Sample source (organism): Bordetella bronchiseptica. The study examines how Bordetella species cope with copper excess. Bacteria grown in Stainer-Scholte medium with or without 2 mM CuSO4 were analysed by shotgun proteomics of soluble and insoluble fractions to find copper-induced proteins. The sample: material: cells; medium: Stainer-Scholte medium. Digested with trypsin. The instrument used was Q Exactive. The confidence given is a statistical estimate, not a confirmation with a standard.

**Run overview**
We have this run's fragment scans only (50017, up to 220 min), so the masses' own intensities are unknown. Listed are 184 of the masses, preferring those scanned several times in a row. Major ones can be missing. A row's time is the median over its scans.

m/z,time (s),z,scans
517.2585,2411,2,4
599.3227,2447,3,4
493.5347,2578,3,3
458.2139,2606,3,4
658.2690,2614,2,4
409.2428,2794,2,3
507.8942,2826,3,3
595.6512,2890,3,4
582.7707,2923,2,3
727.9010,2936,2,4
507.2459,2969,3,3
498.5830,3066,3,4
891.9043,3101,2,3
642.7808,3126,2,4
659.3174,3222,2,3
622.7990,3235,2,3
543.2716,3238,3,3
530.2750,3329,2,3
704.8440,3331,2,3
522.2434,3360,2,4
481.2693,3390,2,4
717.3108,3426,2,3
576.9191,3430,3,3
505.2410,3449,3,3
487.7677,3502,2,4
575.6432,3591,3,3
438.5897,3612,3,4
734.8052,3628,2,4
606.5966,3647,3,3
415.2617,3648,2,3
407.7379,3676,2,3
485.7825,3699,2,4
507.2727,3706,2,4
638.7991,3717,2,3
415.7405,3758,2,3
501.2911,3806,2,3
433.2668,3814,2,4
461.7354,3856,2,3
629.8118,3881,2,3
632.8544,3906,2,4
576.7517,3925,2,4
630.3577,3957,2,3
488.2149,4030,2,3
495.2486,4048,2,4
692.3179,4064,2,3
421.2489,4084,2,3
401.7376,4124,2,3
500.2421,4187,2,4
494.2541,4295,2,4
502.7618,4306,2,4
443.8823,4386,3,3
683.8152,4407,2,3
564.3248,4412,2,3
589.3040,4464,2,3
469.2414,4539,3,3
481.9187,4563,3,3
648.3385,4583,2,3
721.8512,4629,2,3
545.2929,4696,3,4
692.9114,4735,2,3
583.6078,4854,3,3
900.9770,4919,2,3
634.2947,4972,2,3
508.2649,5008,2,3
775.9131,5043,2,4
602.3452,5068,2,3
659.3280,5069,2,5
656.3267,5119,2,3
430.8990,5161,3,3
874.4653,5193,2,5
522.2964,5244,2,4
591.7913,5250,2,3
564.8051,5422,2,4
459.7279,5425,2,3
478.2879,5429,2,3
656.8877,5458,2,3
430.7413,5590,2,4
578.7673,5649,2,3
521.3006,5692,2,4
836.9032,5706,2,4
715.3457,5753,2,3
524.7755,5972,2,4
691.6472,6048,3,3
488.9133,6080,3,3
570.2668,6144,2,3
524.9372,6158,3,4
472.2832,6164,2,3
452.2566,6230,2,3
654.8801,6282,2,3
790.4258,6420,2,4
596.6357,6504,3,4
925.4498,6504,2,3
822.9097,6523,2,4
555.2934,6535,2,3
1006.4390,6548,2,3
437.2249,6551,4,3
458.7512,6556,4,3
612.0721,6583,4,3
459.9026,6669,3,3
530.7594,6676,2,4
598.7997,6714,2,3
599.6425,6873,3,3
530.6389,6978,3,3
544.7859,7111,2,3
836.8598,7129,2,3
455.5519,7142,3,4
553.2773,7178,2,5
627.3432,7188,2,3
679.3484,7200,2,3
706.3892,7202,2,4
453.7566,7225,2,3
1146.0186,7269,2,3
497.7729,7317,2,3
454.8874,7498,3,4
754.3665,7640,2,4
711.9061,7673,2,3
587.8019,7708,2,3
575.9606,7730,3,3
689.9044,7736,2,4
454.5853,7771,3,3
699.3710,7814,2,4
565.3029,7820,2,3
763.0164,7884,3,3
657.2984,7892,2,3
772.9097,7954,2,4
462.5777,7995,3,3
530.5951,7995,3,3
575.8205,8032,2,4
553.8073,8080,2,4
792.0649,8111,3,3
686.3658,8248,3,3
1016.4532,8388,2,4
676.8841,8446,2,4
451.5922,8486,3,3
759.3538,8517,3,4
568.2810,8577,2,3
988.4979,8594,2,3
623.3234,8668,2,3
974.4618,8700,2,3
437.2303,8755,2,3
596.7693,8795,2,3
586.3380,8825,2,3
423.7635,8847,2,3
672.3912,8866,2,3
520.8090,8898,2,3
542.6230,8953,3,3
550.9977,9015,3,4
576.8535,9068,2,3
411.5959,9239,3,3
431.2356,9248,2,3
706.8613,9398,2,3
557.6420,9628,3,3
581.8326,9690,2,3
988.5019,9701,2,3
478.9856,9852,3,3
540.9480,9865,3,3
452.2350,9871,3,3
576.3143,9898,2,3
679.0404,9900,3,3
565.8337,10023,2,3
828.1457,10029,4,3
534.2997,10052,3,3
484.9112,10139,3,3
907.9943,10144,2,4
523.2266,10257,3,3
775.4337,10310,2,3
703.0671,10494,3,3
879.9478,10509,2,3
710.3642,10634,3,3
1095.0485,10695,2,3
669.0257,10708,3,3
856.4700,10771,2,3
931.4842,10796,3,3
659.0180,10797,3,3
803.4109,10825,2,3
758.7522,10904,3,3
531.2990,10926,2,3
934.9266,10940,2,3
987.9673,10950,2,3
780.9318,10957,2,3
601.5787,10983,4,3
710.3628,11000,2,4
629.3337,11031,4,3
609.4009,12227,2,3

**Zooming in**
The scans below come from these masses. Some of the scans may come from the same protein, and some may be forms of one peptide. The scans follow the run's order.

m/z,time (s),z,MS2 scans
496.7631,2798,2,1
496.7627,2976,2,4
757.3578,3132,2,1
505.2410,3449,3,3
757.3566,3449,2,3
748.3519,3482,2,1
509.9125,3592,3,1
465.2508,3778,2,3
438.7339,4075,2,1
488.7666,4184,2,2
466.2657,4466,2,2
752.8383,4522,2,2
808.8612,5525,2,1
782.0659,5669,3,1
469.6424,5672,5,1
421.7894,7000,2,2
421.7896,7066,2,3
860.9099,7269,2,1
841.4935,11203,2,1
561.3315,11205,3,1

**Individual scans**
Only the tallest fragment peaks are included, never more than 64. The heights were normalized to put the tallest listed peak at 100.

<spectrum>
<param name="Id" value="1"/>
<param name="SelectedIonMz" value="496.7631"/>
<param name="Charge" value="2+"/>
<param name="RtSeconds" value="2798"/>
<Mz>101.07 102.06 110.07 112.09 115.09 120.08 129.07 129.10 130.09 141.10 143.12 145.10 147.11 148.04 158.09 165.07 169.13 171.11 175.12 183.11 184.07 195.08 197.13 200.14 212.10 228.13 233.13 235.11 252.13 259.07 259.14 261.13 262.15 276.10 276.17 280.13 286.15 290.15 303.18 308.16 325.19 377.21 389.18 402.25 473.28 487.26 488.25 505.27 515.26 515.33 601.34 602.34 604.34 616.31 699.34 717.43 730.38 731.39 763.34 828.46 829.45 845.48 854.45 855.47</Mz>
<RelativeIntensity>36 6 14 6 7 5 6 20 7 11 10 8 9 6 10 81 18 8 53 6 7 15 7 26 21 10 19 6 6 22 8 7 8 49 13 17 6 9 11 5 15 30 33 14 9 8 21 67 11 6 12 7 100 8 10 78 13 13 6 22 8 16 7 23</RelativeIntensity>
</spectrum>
Ranking:
- M[+15.9949]QLVQTTR, 99%
Peak labels: y1 175.12 | y2 276.17 | y3 377.21 | y4 505.27 | y5 604.34 | y6 717.43 | y7 845.48 | b2 276.10 | b3 389.18 | b5 616.31 | y1-NH3 158.09 | y2-NH3 259.14 | y4-H2O 487.26 | y7-NH3 828.46 | b2-CH4SO 212.10 | b2-NH3 259.07 | b3-CH4SO 325.19 | internal VQ-CO 200.14 | internal VQ 228.13 | imm. Q 101.07 | imm. R-NH3 112.09

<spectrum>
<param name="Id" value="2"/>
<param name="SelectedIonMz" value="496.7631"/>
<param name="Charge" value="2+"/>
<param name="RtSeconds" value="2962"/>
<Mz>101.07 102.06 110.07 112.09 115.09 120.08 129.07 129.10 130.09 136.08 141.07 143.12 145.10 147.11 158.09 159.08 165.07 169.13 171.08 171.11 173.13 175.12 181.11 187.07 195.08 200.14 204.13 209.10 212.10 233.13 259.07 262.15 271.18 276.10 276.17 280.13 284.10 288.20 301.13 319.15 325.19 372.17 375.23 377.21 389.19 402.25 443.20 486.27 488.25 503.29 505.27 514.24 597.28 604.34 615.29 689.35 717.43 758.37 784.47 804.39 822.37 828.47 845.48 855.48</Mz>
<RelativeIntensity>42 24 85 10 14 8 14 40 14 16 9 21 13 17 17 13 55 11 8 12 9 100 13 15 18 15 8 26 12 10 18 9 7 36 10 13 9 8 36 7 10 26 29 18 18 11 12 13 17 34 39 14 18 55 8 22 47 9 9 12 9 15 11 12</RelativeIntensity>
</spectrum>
The same precursor as scan 1, but 3 min later. Recurring here: scan 1's b3, y1, y2, y3, y4, y5, y6 and y7.
Ranking:
- M[+15.9949]QLVQTTR, 99%
Peak labels: y1 175.12 | y2 276.17 | y3 377.21 | y4 505.27 | y5 604.34 | y6 717.43 | y7 845.48 | b2 276.10 | b3 389.19 | b4 488.25 | y1-NH3 158.09 | b2-CH4SO 212.10 | b2-NH3 259.07 | b3-CH4SO 325.19 | imm. Q 101.07 | imm. R-NH3 112.09

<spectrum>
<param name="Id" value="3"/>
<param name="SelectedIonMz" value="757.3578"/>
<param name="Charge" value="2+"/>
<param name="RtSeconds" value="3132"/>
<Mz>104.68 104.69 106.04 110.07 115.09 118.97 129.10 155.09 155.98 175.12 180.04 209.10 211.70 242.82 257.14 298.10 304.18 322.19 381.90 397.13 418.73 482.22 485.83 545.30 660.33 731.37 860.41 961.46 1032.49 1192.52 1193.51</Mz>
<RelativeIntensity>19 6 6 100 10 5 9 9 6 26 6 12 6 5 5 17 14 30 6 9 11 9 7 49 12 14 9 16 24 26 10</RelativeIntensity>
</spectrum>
Ranking:
- LAHC[+57.0215]ATEADGIAER, 99%
Peak labels: y1 175.12 | y5 545.30 | y6 660.33 | y7 731.37 | y8 860.41 | y9 961.46 | y10 1032.49 | y11 1192.52 | b3 322.19 | b4 482.22 | b3-H2O 304.18 | internal AH 209.10 | internal HC[+57.0215] 298.10 | imm. H 110.07

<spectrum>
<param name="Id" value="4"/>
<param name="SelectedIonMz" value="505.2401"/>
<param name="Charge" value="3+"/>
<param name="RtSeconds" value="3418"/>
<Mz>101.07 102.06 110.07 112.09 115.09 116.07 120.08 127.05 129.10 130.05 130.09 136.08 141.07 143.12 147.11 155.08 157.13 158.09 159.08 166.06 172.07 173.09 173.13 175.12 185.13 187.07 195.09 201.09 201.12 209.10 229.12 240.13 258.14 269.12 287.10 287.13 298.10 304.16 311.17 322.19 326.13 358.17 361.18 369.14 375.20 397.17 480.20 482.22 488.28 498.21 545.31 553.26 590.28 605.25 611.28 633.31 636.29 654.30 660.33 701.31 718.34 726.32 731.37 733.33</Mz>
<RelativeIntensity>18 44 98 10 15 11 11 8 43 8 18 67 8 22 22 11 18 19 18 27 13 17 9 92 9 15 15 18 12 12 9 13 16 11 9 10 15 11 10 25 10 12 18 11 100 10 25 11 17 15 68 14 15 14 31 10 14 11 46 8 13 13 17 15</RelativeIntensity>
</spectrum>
Same neutral mass as scan 3, at another charge, but 5 min later. The peaks in common include that scan's b3, b4, y1, y5, y6 and y7.
Ranking:
- LAHC[+57.0215]ATEADGIAER, 99%
Peak labels: y1 175.12 | y2 304.16 | y3 375.20 | y4 488.28 | y5 545.31 | y6 660.33 | y7 731.37 | b2 185.13 | b3 322.19 | b4 482.22 | b5 553.26 | b6 654.30 | y1-NH3 158.09 | y3-NH3 358.17 | b6-H2O 636.29 | a2 157.13 | internal AT-H2O 155.08 | internal AD-CO 159.08 | internal AT 173.09 | internal AD 187.07 | internal EA 201.09 | internal AH 209.10 | internal HC[+57.0215] 298.10 | internal AHC[+57.0215] 369.14 | imm. E 102.06 | imm. H 110.07 | imm. R-NH3 112.09
Probable co-eluting peptide: HGMATLDAQDEAQK, charge 3, m/z 505.57; its peaks: y1 147.11 | b2 195.09 | b3 326.13 | b5 498.21 | y5 590.28 | y6 718.34 | b7 726.32

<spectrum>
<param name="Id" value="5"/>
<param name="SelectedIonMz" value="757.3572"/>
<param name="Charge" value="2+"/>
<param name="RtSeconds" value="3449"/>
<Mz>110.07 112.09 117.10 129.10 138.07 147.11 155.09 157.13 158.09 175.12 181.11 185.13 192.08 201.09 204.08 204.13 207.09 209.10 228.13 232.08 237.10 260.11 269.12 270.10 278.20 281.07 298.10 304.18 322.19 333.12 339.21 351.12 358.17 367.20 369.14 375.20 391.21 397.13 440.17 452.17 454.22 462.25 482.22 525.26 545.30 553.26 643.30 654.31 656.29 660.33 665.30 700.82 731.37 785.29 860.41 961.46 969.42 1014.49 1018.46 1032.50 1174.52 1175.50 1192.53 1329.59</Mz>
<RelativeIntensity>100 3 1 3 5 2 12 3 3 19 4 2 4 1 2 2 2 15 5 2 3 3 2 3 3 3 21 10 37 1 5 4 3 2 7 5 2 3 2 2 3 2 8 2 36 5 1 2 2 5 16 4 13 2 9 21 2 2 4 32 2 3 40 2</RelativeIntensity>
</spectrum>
The same precursor as scan 3, but 5 min later. The peaks in common include scan 3's y1, y5, y6, y7, y8, y9, y10 and y11.
Ranking:
- LAHC[+57.0215]ATEADGIAER, 99%
Peak labels: y1 175.12 | y3 375.20 | y5 545.30 | y6 660.33 | y7 731.37 | y8 860.41 | y9 961.46 | y10 1032.50 | y11 1192.53 | y12 1329.59 | y12²⁺ 665.30 | y13²⁺ 700.82 | b2 185.13 | b3 322.19 | b4 482.22 | b5 553.26 | b6 654.31 | y1-NH3 158.09 | y3-NH3 358.17 | y6-NH3 643.30 | y10-H2O 1014.49 | y11-H2O 1174.52 | y11-NH3 1175.50 | y12-H2O²⁺ 656.29 | b3-H2O 304.18 | a2 157.13 | a4 454.22 | a5 525.26 | internal AH-CO 181.11 | internal EA 201.09 | internal C[+57.0215]A-CO 204.08 | internal AH 209.10 | internal C[+57.0215]A 232.08 | internal HC[+57.0215]-CO 270.10 | internal HC[+57.0215] 298.10 | internal C[+57.0215]AT 333.12 | internal AHC[+57.0215] 369.14 | internal AHC[+57.0215]A 440.17 | imm. H 110.07 | imm. R-NH3 112.09

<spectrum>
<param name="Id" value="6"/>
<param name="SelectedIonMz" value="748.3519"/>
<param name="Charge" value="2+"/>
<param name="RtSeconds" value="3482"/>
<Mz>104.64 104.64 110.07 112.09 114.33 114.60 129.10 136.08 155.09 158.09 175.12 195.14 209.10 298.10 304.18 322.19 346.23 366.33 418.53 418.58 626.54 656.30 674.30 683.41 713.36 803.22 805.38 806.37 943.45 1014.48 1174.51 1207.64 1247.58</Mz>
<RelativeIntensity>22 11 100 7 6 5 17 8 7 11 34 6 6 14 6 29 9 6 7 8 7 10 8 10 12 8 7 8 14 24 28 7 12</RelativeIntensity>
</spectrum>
Ranking:
- LAHC[+57.0215]ATEAD[-18.0106]GIAER, 30%
- LAHC[+57.0215]ATEADGIAE[-18.0106]R, 5%
Peak labels under the best match: y1 175.12 | y7 713.36 | y9 943.45 | y10 1014.48 | y11 1174.51 | y12²⁺ 656.30 | b3 322.19 | y1-NH3 158.09 | b3-H2O 304.18 | internal AH 209.10 | internal HC[+57.0215] 298.10 | imm. H 110.07 | imm. R-NH3 112.09

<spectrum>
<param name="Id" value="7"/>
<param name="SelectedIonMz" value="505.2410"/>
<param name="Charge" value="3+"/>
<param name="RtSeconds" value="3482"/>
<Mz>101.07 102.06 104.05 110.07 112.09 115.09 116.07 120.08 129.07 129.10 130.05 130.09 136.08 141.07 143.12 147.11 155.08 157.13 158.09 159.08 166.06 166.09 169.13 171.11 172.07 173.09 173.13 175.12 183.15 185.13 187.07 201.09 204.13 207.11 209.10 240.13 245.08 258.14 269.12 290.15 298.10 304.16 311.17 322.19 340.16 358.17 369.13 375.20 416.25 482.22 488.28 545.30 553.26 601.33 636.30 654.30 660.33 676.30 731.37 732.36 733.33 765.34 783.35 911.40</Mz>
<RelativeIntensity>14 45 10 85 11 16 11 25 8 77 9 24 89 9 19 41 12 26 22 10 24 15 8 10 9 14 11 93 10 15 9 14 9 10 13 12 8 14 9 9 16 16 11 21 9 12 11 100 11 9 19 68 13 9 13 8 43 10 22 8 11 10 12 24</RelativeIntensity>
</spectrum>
The same neutral mass as scan 3, in a different charge state, but 6 min later. Shared peaks include scan 3's b3, b4, y1, y5, y6 and y7.
Ranking:
- LAHC[+57.0215]ATEADGIAER, 99%
Peak labels: y1 175.12 | y2 304.16 | y3 375.20 | y4 488.28 | y5 545.30 | y6 660.33 | y7 731.37 | b2 185.13 | b3 322.19 | b4 482.22 | b5 553.26 | b6 654.30 | b7 783.35 | y1-NH3 158.09 | y3-NH3 358.17 | b7-H2O 765.34 | a2 157.13 | internal GI-CO 143.12 | internal AT-H2O 155.08 | internal AD-CO 159.08 | internal GI 171.11 | internal AT 173.09 | internal AD 187.07 | internal EA 201.09 | internal AH 209.10 | internal HC[+57.0215] 298.10 | internal AHC[+57.0215] 369.13 | imm. E 102.06 | imm. H 110.07 | imm. R-NH3 112.09

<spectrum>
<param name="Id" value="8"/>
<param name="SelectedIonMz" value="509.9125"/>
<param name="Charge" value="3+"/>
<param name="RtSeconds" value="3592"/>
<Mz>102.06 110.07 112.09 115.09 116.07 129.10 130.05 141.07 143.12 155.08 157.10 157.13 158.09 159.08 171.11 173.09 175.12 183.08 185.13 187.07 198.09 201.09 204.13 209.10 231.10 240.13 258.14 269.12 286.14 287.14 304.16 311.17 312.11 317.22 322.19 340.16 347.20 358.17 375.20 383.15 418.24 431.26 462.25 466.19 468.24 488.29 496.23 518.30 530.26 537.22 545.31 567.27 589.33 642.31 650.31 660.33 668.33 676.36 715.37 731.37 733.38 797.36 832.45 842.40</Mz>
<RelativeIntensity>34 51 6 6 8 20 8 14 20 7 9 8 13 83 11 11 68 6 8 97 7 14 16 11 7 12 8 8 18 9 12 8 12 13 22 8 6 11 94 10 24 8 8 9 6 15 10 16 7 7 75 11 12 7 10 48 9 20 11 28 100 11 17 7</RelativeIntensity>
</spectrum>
Relative to scan 7, this peptide measures about 14.01 Da heavier. The peaks in common include that scan's b3, y1, y2, y3, y4, y5, y6 and y7. Shifted by that mass: scan 7's b4 to 496.23, b5 to 567.27, b6 to 668.33, b7 to 797.36.
Ranking:
- LAHC[+71.0371]ATEADGIAER, 90%
Peak labels: y1 175.12 | y2 304.16 | y3 375.20 | y4 488.29 | y5 545.31 | y6 660.33 | y7 731.37 | b2 185.13 | b3 322.19 | b4 496.23 | b5 567.27 | b6 668.33 | b7 797.36 | y1-NH3 158.09 | y2-NH3 287.14 | y3-NH3 358.17 | y8-H2O 842.40 | b6-H2O 650.31 | a2 157.13 | a4 468.24 | internal GI-CO 143.12 | internal AT-H2O 155.08 | internal AD-CO 159.08 | internal GI 171.11 | internal AT 173.09 | internal EA-H2O 183.08 | internal AD 187.07 | internal EA 201.09 | internal AH 209.10 | internal TE 231.10 | internal DGI 286.14 | internal HC[+71.0371] 312.11 | internal AHC[+71.0371] 383.15 | imm. E 102.06 | imm. H 110.07 | imm. R-NH3 112.09

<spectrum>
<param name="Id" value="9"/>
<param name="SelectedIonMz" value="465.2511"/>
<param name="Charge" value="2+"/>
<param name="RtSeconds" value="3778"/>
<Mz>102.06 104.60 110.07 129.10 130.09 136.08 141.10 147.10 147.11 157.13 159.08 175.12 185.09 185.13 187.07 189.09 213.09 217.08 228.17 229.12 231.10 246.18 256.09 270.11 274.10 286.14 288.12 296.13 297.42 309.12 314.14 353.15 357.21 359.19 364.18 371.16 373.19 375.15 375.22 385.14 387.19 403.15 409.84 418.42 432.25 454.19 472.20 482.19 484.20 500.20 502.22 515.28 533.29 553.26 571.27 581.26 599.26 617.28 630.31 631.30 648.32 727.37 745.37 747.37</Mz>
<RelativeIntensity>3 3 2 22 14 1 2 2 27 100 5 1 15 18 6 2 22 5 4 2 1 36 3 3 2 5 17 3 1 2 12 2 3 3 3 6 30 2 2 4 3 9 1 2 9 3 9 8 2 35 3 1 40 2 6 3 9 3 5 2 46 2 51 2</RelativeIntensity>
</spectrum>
Ranking:
- ALPDTGEVK, 99%
Peak labels: y1 147.11 | y2 246.18 | y3 375.22 | y4 432.25 | y5 533.29 | y6 648.32 | y7 745.37 | y7²⁺ 373.19 | b2 185.13 | y1-H2O 129.10 | y1-NH3 130.09 | y2-H2O 228.17 | y3-H2O 357.21 | y5-H2O 515.28 | y6-H2O 630.31 | y6-NH3 631.30 | y7-H2O 727.37 | y7-H2O²⁺ 364.18 | a2 157.13 | internal TG 159.08 | internal PD-CO 185.09 | internal GE 187.07 | internal DT-CO 189.09 | internal PD 213.09 | internal DT 217.08 | internal EV 229.12 | internal DTG-H2O 256.09 | internal TGE-H2O 270.11 | internal DTG 274.10 | internal GEV 286.14 | internal TGE 288.12 | internal PDT-H2O 296.13 | internal PDT 314.14 | internal PDTG 371.16 | internal TGEV 387.19 | internal DTGE 403.15 | internal PDTGE 500.20 | internal PDTGEV 599.26 | imm. E 102.06

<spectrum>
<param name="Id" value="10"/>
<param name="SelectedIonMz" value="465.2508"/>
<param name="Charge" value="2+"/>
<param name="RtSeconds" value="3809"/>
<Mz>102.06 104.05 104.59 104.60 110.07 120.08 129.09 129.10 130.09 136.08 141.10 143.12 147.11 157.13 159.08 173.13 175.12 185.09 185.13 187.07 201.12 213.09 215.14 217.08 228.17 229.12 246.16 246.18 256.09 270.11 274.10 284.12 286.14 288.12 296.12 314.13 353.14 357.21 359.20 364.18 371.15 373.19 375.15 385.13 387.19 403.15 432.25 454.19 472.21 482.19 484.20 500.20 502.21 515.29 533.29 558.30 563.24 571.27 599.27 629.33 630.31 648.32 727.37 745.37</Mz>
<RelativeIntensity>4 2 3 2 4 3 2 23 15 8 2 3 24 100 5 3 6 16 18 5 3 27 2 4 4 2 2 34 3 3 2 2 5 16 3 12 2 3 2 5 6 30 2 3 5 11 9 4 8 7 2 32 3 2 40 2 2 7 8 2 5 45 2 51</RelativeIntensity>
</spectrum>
The same precursor as scan 9. Shared peaks include that scan's b2, y1, y2, y4, y5, y6, y7 and y7²⁺.
Ranking:
- ALPDTGEVK, 99%
Peak labels: y1 147.11 | y2 246.18 | y4 432.25 | y5 533.29 | y6 648.32 | y7 745.37 | y7²⁺ 373.19 | b2 185.13 | y1-H2O 129.10 | y1-NH3 130.09 | y2-H2O 228.17 | y3-H2O 357.21 | y6-H2O 630.31 | y7-H2O 727.37 | y7-H2O²⁺ 364.18 | a2 157.13 | internal TG 159.08 | internal PD-CO 185.09 | internal GE 187.07 | internal EV-CO 201.12 | internal PD 213.09 | internal DT 217.08 | internal EV 229.12 | internal DTG-H2O 256.09 | internal TGE-H2O 270.11 | internal DTG 274.10 | internal GEV 286.14 | internal TGE 288.12 | internal PDT-H2O 296.12 | internal PDT 314.13 | internal PDTG 371.15 | internal TGEV 387.19 | internal DTGE 403.15 | internal PDTGE 500.20 | internal PDTGEV 599.27 | imm. E 102.06

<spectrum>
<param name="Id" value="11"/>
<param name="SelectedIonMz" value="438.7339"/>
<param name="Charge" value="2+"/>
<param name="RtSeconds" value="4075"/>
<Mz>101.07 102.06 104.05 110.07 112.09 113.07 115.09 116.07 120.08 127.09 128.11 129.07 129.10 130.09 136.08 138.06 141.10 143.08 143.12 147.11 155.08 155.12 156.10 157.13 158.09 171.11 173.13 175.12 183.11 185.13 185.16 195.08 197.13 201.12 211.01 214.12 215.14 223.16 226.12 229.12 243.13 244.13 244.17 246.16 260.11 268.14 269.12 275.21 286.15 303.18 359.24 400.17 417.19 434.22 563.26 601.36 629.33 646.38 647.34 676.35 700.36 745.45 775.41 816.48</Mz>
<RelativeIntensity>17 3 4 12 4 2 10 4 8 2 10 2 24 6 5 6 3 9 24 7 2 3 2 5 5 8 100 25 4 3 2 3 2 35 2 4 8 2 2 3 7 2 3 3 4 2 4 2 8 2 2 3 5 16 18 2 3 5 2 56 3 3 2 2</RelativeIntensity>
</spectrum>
Ranking:
- TVLEMQR, 99%
Peak labels: y1 175.12 | y2 303.18 | y3 434.22 | y4 563.26 | y5 676.35 | y6 775.41 | b2 201.12 | y1-NH3 158.09 | y2-NH3 286.15 | y3-NH3 417.19 | b2-H2O 183.11 | a2 173.13 | internal LE-CO 215.14 | internal LE 243.13 | internal MQ 260.11 | imm. Q 101.07 | imm. E 102.06 | imm. M 104.05 | imm. R-NH3 112.09

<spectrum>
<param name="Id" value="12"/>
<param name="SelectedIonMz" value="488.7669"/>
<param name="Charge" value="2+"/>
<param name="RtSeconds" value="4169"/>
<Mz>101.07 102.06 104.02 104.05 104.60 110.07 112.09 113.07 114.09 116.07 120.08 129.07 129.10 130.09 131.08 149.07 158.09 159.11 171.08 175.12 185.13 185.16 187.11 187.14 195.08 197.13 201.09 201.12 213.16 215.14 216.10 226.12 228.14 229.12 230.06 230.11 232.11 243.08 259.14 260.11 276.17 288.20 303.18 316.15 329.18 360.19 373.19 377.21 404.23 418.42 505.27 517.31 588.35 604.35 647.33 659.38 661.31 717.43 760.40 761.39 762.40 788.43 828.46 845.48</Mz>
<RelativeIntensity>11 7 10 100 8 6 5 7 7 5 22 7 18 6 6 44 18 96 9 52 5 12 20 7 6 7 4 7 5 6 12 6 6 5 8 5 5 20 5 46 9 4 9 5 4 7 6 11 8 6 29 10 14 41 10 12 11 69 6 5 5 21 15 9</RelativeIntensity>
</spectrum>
Relative to scan 1, the neutral mass is about 15.99 Da lighter. Recurring here: scan 1's y1, y2, y3, y4, y5, y6 and y7. Moved by the same mass: scan 1's b2 to 260.11, b3 to 373.19.
Ranking:
- MQLVQTTR, 99%
Peak labels: y1 175.12 | y2 276.17 | y3 377.21 | y4 505.27 | y5 604.35 | y6 717.43 | y7 845.48 | b2 260.11 | b3 373.19 | y1-NH3 158.09 | y2-NH3 259.14 | y7-NH3 828.46 | b2-NH3 243.08 | a2 232.11 | internal LV-CO 185.16 | internal LV 213.16 | internal VQ 228.14 | internal QT 230.11 | internal VQT 329.18 | imm. Q 101.07 | imm. M 104.05 | imm. R-NH3 112.09

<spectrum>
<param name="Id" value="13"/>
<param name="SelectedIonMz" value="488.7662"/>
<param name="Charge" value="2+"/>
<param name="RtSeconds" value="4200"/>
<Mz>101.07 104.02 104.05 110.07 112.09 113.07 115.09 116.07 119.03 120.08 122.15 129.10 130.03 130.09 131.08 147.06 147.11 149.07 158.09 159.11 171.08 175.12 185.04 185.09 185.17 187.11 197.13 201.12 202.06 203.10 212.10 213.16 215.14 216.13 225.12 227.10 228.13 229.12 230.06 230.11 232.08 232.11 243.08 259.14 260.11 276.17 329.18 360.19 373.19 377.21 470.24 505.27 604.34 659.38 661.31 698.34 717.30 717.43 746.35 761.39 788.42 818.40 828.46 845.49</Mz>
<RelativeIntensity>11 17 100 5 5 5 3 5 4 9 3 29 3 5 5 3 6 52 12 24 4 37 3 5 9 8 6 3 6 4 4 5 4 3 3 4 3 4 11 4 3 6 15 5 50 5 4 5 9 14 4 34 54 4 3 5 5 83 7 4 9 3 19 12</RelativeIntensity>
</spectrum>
Same precursor as scan 12. Shared peaks include scan 12's b3, y1, y2, y3, y4, y5, y6 and y7.
Ranking:
- MQLVQTTR, 99%
Peak labels: y1 175.12 | y2 276.17 | y3 377.21 | y4 505.27 | y5 604.34 | y6 717.43 | y7 845.49 | b2 260.11 | b3 373.19 | y1-NH3 158.09 | y2-NH3 259.14 | y3-NH3 360.19 | y7-NH3 828.46 | b2-NH3 243.08 | a2 232.11 | internal TT-H2O 185.09 | internal LV-CO 185.17 | internal TT 203.10 | internal QT-H2O 212.10 | internal LV 213.16 | internal VQ 228.13 | internal QT 230.11 | internal VQT 329.18 | imm. Q 101.07 | imm. M 104.05 | imm. R-NH3 112.09

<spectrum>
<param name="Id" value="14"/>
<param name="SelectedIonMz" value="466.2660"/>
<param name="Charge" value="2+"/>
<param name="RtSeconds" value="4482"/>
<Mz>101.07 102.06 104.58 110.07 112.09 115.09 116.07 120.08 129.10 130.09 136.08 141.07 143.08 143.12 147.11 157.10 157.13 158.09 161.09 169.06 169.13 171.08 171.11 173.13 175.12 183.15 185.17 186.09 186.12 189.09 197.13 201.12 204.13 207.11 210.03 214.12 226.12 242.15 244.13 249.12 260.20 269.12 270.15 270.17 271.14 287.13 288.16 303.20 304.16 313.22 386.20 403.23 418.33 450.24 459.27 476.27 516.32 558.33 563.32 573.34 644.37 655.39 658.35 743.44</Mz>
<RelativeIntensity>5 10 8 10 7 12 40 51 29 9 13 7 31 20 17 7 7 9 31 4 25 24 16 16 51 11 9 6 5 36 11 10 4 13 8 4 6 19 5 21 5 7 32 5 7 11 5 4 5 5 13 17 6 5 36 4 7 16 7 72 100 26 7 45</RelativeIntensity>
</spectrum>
Ranking:
- STVAGIVER, 99%
Peak labels: y1 175.12 | y2 304.16 | y3 403.23 | y4 516.32 | y5 573.34 | y6 644.37 | y7 743.44 | b2 189.09 | b3 288.16 | y1-NH3 158.09 | y2-NH3 287.13 | y3-NH3 386.20 | b2-H2O 171.08 | b3-H2O 270.15 | a2 161.09 | internal VA-CO 143.12 | internal VA 171.11 | internal TV-CO 173.13 | internal TV 201.12 | internal AGI 242.15 | imm. E 102.06 | imm. R-NH3 112.09

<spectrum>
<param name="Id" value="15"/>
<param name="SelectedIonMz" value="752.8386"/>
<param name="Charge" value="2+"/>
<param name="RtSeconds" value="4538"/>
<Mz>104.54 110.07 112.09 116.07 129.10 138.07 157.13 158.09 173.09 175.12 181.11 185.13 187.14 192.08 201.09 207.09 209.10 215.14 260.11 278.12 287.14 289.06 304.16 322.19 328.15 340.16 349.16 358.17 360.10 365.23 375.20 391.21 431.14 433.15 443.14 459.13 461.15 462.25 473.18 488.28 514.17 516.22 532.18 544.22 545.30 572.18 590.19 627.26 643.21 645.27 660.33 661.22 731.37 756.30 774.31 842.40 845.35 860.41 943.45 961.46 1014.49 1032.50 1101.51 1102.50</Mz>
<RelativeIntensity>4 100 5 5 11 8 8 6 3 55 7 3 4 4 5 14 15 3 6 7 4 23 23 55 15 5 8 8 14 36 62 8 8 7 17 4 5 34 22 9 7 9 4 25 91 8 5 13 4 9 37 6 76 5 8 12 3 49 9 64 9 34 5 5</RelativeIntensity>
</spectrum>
Relative to scan 4, the neutral mass is about 9.04 Da lighter. The peaks in common include scan 4's b3, y1, y2, y3, y4, y5, y6 and y7. Shifted by that mass: that scan's b4 to 473.18, b5 to 544.22, b6 to 645.27.
Ranking:
- LAHC[+47.9847]ATEADGIAER, 90%
Peak labels: y1 175.12 | y2 304.16 | y3 375.20 | y4 488.28 | y5 545.30 | y6 660.33 | y7 731.37 | y8 860.41 | y9 961.46 | y10 1032.50 | b2 185.13 | b3 322.19 | b4 473.18 | b5 544.22 | b6 645.27 | b7 774.31 | b8 845.35 | y1-NH3 158.09 | y2-NH3 287.14 | y3-NH3 358.17 | y8-H2O 842.40 | y9-H2O 943.45 | y10-H2O 1014.49 | b6-H2O 627.26 | b7-H2O 756.30 | a2 157.13 | a5 516.22 | internal AT 173.09 | internal AH-CO 181.11 | internal EA 201.09 | internal AH 209.10 | internal HC[+47.9847] 289.06 | internal AHC[+47.9847] 360.10 | internal AHC[+47.9847]A 431.14 | internal HC[+47.9847]AT 461.15 | imm. H 110.07 | imm. R-NH3 112.09

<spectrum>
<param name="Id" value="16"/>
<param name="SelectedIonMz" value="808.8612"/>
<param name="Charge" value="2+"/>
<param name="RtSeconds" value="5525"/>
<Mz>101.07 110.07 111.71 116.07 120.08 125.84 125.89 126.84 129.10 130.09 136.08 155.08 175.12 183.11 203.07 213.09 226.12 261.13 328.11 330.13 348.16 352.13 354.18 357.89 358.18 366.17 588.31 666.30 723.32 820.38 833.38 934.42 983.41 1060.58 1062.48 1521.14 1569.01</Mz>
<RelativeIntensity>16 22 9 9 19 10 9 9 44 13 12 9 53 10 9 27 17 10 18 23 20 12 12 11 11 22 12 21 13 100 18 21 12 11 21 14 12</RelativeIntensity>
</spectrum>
Ranking: no confident match

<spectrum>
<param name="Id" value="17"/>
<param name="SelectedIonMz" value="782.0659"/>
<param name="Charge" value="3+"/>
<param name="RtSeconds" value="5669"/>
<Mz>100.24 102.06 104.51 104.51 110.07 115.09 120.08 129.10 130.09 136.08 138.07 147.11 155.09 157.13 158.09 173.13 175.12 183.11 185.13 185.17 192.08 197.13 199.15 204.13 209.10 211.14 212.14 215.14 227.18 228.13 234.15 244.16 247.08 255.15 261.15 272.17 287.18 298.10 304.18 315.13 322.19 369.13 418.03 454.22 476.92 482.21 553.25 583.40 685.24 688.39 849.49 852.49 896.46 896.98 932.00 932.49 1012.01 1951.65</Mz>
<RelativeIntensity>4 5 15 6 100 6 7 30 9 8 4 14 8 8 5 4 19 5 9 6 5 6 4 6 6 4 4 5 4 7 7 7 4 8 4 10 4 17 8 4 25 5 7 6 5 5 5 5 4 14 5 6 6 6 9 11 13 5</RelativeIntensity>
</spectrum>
Compared with scan 7, the neutral mass is about 830.47 Da heavier. The peaks in common include that scan's b2, b3, b4, b5 and y1.
Ranking:
- LAHC[+57.0215]ATEADGIAERHEVIVPR, 90%
Peak labels: y1 175.12 | y2 272.17 | y5 583.40 | y7 849.49 | y12²⁺ 688.39 | y16²⁺ 896.46 | y17²⁺ 932.00 | y18²⁺ 1012.01 | b2 185.13 | b3 322.19 | b4 482.21 | b5 553.25 | y1-NH3 158.09 | y2-NH3 255.15 | b3-H2O 304.18 | a2 157.13 | a4 454.22 | internal VP 197.13 | internal AH 209.10 | internal HC[+57.0215] 298.10 | internal AHC[+57.0215] 369.13 | imm. E 102.06 | imm. H 110.07

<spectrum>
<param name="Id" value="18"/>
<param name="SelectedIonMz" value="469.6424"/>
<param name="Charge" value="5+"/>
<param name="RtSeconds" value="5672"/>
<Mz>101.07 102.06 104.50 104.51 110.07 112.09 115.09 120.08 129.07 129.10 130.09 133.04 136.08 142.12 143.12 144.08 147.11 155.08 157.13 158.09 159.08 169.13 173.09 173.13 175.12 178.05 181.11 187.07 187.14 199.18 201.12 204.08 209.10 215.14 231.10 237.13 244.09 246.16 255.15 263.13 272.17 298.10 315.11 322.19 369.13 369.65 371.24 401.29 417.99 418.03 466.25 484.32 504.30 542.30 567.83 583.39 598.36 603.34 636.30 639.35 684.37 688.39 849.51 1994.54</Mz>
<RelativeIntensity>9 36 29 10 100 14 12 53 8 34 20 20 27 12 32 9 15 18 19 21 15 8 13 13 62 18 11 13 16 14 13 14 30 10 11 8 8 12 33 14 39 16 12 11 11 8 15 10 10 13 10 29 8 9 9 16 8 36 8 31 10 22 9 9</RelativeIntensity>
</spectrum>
Same neutral mass as scan 17, in a different charge state and at about the same time. The peaks in common include that scan's b3, y1, y2, y5, y7 and y12²⁺.
Ranking:
- LAHC[+57.0215]ATEADGIAERHEVIVPR, 99%
Peak labels: y1 175.12 | y2 272.17 | y3 371.24 | y4 484.32 | y5 583.39 | y7 849.51 | y9²⁺ 567.83 | y10²⁺ 603.34 | y12²⁺ 688.39 | b3 322.19 | y1-NH3 158.09 | y2-NH3 255.15 | b6-H2O 636.30 | a2 157.13 | internal ADG 244.09 | internal AHC[+57.0215] 369.13 | imm. E 102.06 | imm. H 110.07 | imm. R-NH3 112.09 | imm. C(cam) 133.04

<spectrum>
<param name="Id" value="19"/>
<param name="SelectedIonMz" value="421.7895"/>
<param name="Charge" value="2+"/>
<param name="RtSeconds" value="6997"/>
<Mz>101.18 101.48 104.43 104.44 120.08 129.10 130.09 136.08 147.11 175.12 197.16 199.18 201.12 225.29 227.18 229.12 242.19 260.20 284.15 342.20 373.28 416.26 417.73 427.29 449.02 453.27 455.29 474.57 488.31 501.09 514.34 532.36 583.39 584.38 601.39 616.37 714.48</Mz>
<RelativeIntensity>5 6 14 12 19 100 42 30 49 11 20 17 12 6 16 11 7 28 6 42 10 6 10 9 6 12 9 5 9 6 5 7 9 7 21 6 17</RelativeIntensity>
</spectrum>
Ranking:
- KLLDILK, 99%
Peak labels: y1 147.11 | y2 260.20 | y3 373.28 | y4 488.31 | y5 601.39 | y6 714.48 | b2 242.19 | b5 583.39 | y1-H2O 129.10 | y1-NH3 130.09 | b4-NH3 453.27 | internal LLD 342.20 | internal LLDI 455.29

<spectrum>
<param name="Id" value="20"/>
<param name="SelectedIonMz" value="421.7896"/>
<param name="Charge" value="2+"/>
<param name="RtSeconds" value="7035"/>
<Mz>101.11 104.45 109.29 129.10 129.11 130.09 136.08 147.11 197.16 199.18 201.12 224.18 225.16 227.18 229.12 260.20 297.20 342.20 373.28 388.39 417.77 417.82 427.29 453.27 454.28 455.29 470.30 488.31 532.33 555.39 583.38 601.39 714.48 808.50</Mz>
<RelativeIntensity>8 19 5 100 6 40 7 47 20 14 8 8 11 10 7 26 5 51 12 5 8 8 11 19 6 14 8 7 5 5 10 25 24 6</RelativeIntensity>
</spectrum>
Same precursor as scan 19. The peaks in common include that scan's b5, y1, y2, y3, y4, y5 and y6.
Ranking:
- KLLDILK, 99%
Peak labels: y1 147.11 | y2 260.20 | y3 373.28 | y4 488.31 | y5 601.39 | y6 714.48 | b4 470.30 | b5 583.38 | y1-H2O 129.10 | y1-NH3 130.09 | b2-H2O 224.18 | b2-NH3 225.16 | b4-NH3 453.27 | a1 101.11 | internal LL-CO 199.18 | internal LD-CO 201.12 | internal LL 227.18 | internal LD 229.12 | internal LLD 342.20 | internal LLDI 455.29

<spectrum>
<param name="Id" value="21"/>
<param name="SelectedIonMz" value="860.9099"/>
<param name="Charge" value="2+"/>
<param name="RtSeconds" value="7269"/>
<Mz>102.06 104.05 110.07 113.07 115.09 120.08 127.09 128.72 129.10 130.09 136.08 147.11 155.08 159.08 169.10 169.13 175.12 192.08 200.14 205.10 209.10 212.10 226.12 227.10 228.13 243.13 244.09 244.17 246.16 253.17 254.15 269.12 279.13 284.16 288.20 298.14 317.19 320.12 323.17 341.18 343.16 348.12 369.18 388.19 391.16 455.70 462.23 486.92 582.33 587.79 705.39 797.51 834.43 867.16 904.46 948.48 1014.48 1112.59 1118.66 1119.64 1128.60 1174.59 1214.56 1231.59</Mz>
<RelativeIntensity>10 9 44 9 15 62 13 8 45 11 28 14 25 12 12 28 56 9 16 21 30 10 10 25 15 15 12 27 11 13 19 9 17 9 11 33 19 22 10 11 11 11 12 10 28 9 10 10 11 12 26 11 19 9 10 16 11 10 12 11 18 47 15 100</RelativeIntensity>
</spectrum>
Ranking:
- ADFGVGPENESTTVAAR, 99%
Peak labels: y1 175.12 | y2 246.16 | y3 317.19 | y7 705.39 | y8 834.43 | y9 948.48 | y11 1174.59 | y11²⁺ 587.79 | y12 1231.59 | b4 391.16 | y12-NH3 1214.56 | a2 159.08 | internal VGP 254.15 | internal DFG 320.12 | imm. E 102.06 | imm. F 120.08

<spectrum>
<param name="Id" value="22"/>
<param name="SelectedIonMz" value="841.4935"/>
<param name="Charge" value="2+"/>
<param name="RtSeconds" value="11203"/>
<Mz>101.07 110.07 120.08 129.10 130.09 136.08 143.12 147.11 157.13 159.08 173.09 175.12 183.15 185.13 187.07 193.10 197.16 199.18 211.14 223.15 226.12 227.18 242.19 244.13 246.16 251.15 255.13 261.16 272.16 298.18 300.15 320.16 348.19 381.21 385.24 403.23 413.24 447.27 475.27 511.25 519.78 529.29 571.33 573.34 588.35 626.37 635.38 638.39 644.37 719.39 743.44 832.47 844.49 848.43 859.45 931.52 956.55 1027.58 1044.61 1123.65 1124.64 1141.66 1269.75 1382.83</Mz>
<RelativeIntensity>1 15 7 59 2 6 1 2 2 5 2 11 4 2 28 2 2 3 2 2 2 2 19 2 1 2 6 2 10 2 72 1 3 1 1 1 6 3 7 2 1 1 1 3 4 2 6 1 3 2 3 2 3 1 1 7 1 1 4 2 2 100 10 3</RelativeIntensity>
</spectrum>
Against scan 14, this peptide measures about 750.46 Da heavier. Shared peaks include scan 14's y1, y3, y5, y6 and y7.
Ranking:
- DALLKPLSTVAGIVER, 99%
Peak labels: y1 175.12 | y3 403.23 | y5 573.34 | y6 644.37 | y7 743.44 | y8 844.49 | y9 931.52 | y10 1044.61 | y11 1141.66 | y11²⁺ 571.33 | y12 1269.75 | y12²⁺ 635.38 | y13 1382.83 | b2 187.07 | b3 300.15 | b4 413.24 | b6 638.39 | y6-H2O 626.37 | y10-NH3 1027.58 | y11-H2O 1123.65 | y11-NH3 1124.64 | a2 159.08 | a3 272.16 | a4 385.24 | internal AL-CO 157.13 | internal PL-CO 183.15 | internal AL 185.13 | internal LL-CO 199.18 | internal PL 211.14 | internal LL 227.18 | internal LK 242.19 | internal PLS 298.18

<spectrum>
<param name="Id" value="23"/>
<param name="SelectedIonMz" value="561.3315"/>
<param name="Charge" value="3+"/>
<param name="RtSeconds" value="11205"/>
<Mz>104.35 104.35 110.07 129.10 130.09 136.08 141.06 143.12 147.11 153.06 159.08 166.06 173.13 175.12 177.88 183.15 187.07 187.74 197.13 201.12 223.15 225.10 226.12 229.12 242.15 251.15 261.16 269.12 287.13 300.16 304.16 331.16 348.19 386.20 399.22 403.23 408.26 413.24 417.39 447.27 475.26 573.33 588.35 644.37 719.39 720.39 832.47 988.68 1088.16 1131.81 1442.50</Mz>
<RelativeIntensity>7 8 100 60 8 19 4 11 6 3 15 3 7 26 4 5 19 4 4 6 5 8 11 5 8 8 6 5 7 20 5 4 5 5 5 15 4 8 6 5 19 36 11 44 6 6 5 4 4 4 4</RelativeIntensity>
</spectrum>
The same neutral mass as scan 22, in a different charge state and at about the same time. Shared peaks include that scan's b2, b3, b4, y1, y3, y5 and y6.
Ranking:
- DALLKPLSTVAGIVER, 99%
Peak labels: y1 175.12 | y2 304.16 | y3 403.23 | y5 573.33 | y6 644.37 | b2 187.07 | b3 300.16 | b4 413.24 | y2-NH3 287.13 | y3-NH3 386.20 | a2 159.08 | internal AGI 242.15 | internal PLST 399.22

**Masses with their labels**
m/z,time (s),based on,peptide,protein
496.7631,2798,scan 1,M[+15.9949]QLVQTTR,dnaN
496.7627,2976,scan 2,M[+15.9949]QLVQTTR,dnaN
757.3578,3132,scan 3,LAHC[+57.0215]ATEADGIAER,dnaN
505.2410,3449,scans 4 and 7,LAHC[+57.0215]ATEADGIAER,dnaN
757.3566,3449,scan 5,LAHC[+57.0215]ATEADGIAER,dnaN
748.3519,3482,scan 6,LAHC[+57.0215]ATEAD[-18.0106]GIAER (only a guess),"dnaN, if the peptide is right"
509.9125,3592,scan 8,LAHC[+71.0371]ATEADGIAER,dnaN
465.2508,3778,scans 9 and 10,ALPDTGEVK,dnaN
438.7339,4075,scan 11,TVLEMQR,dnaN
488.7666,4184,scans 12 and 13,MQLVQTTR,dnaN
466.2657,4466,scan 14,STVAGIVER,dnaN
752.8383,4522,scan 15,LAHC[+47.9847]ATEADGIAER,dnaN
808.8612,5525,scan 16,not assigned,-
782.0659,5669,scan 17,LAHC[+57.0215]ATEADGIAERHEVIVPR,dnaN
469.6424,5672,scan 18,LAHC[+57.0215]ATEADGIAERHEVIVPR,dnaN
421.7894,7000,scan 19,KLLDILK,dnaN
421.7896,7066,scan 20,KLLDILK,dnaN
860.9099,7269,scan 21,ADFGVGPENESTTVAAR,dnaN
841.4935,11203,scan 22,DALLKPLSTVAGIVER,dnaN
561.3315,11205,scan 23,DALLKPLSTVAGIVER,dnaN

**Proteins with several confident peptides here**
- Scans 1, 2, 3, 4, 5, 7, 8, 9, 10, 11, 12, 13, 14, 15, 17, 18, 19, 20, 21, 22 and 23: 9 peptides of Beta sliding clamp (dnaN, A0ABR4RHB0). These scans cover residues 3-26, 60-92, 181-201 and 203-209 of its 371 residues. Scan 6 may belong here too.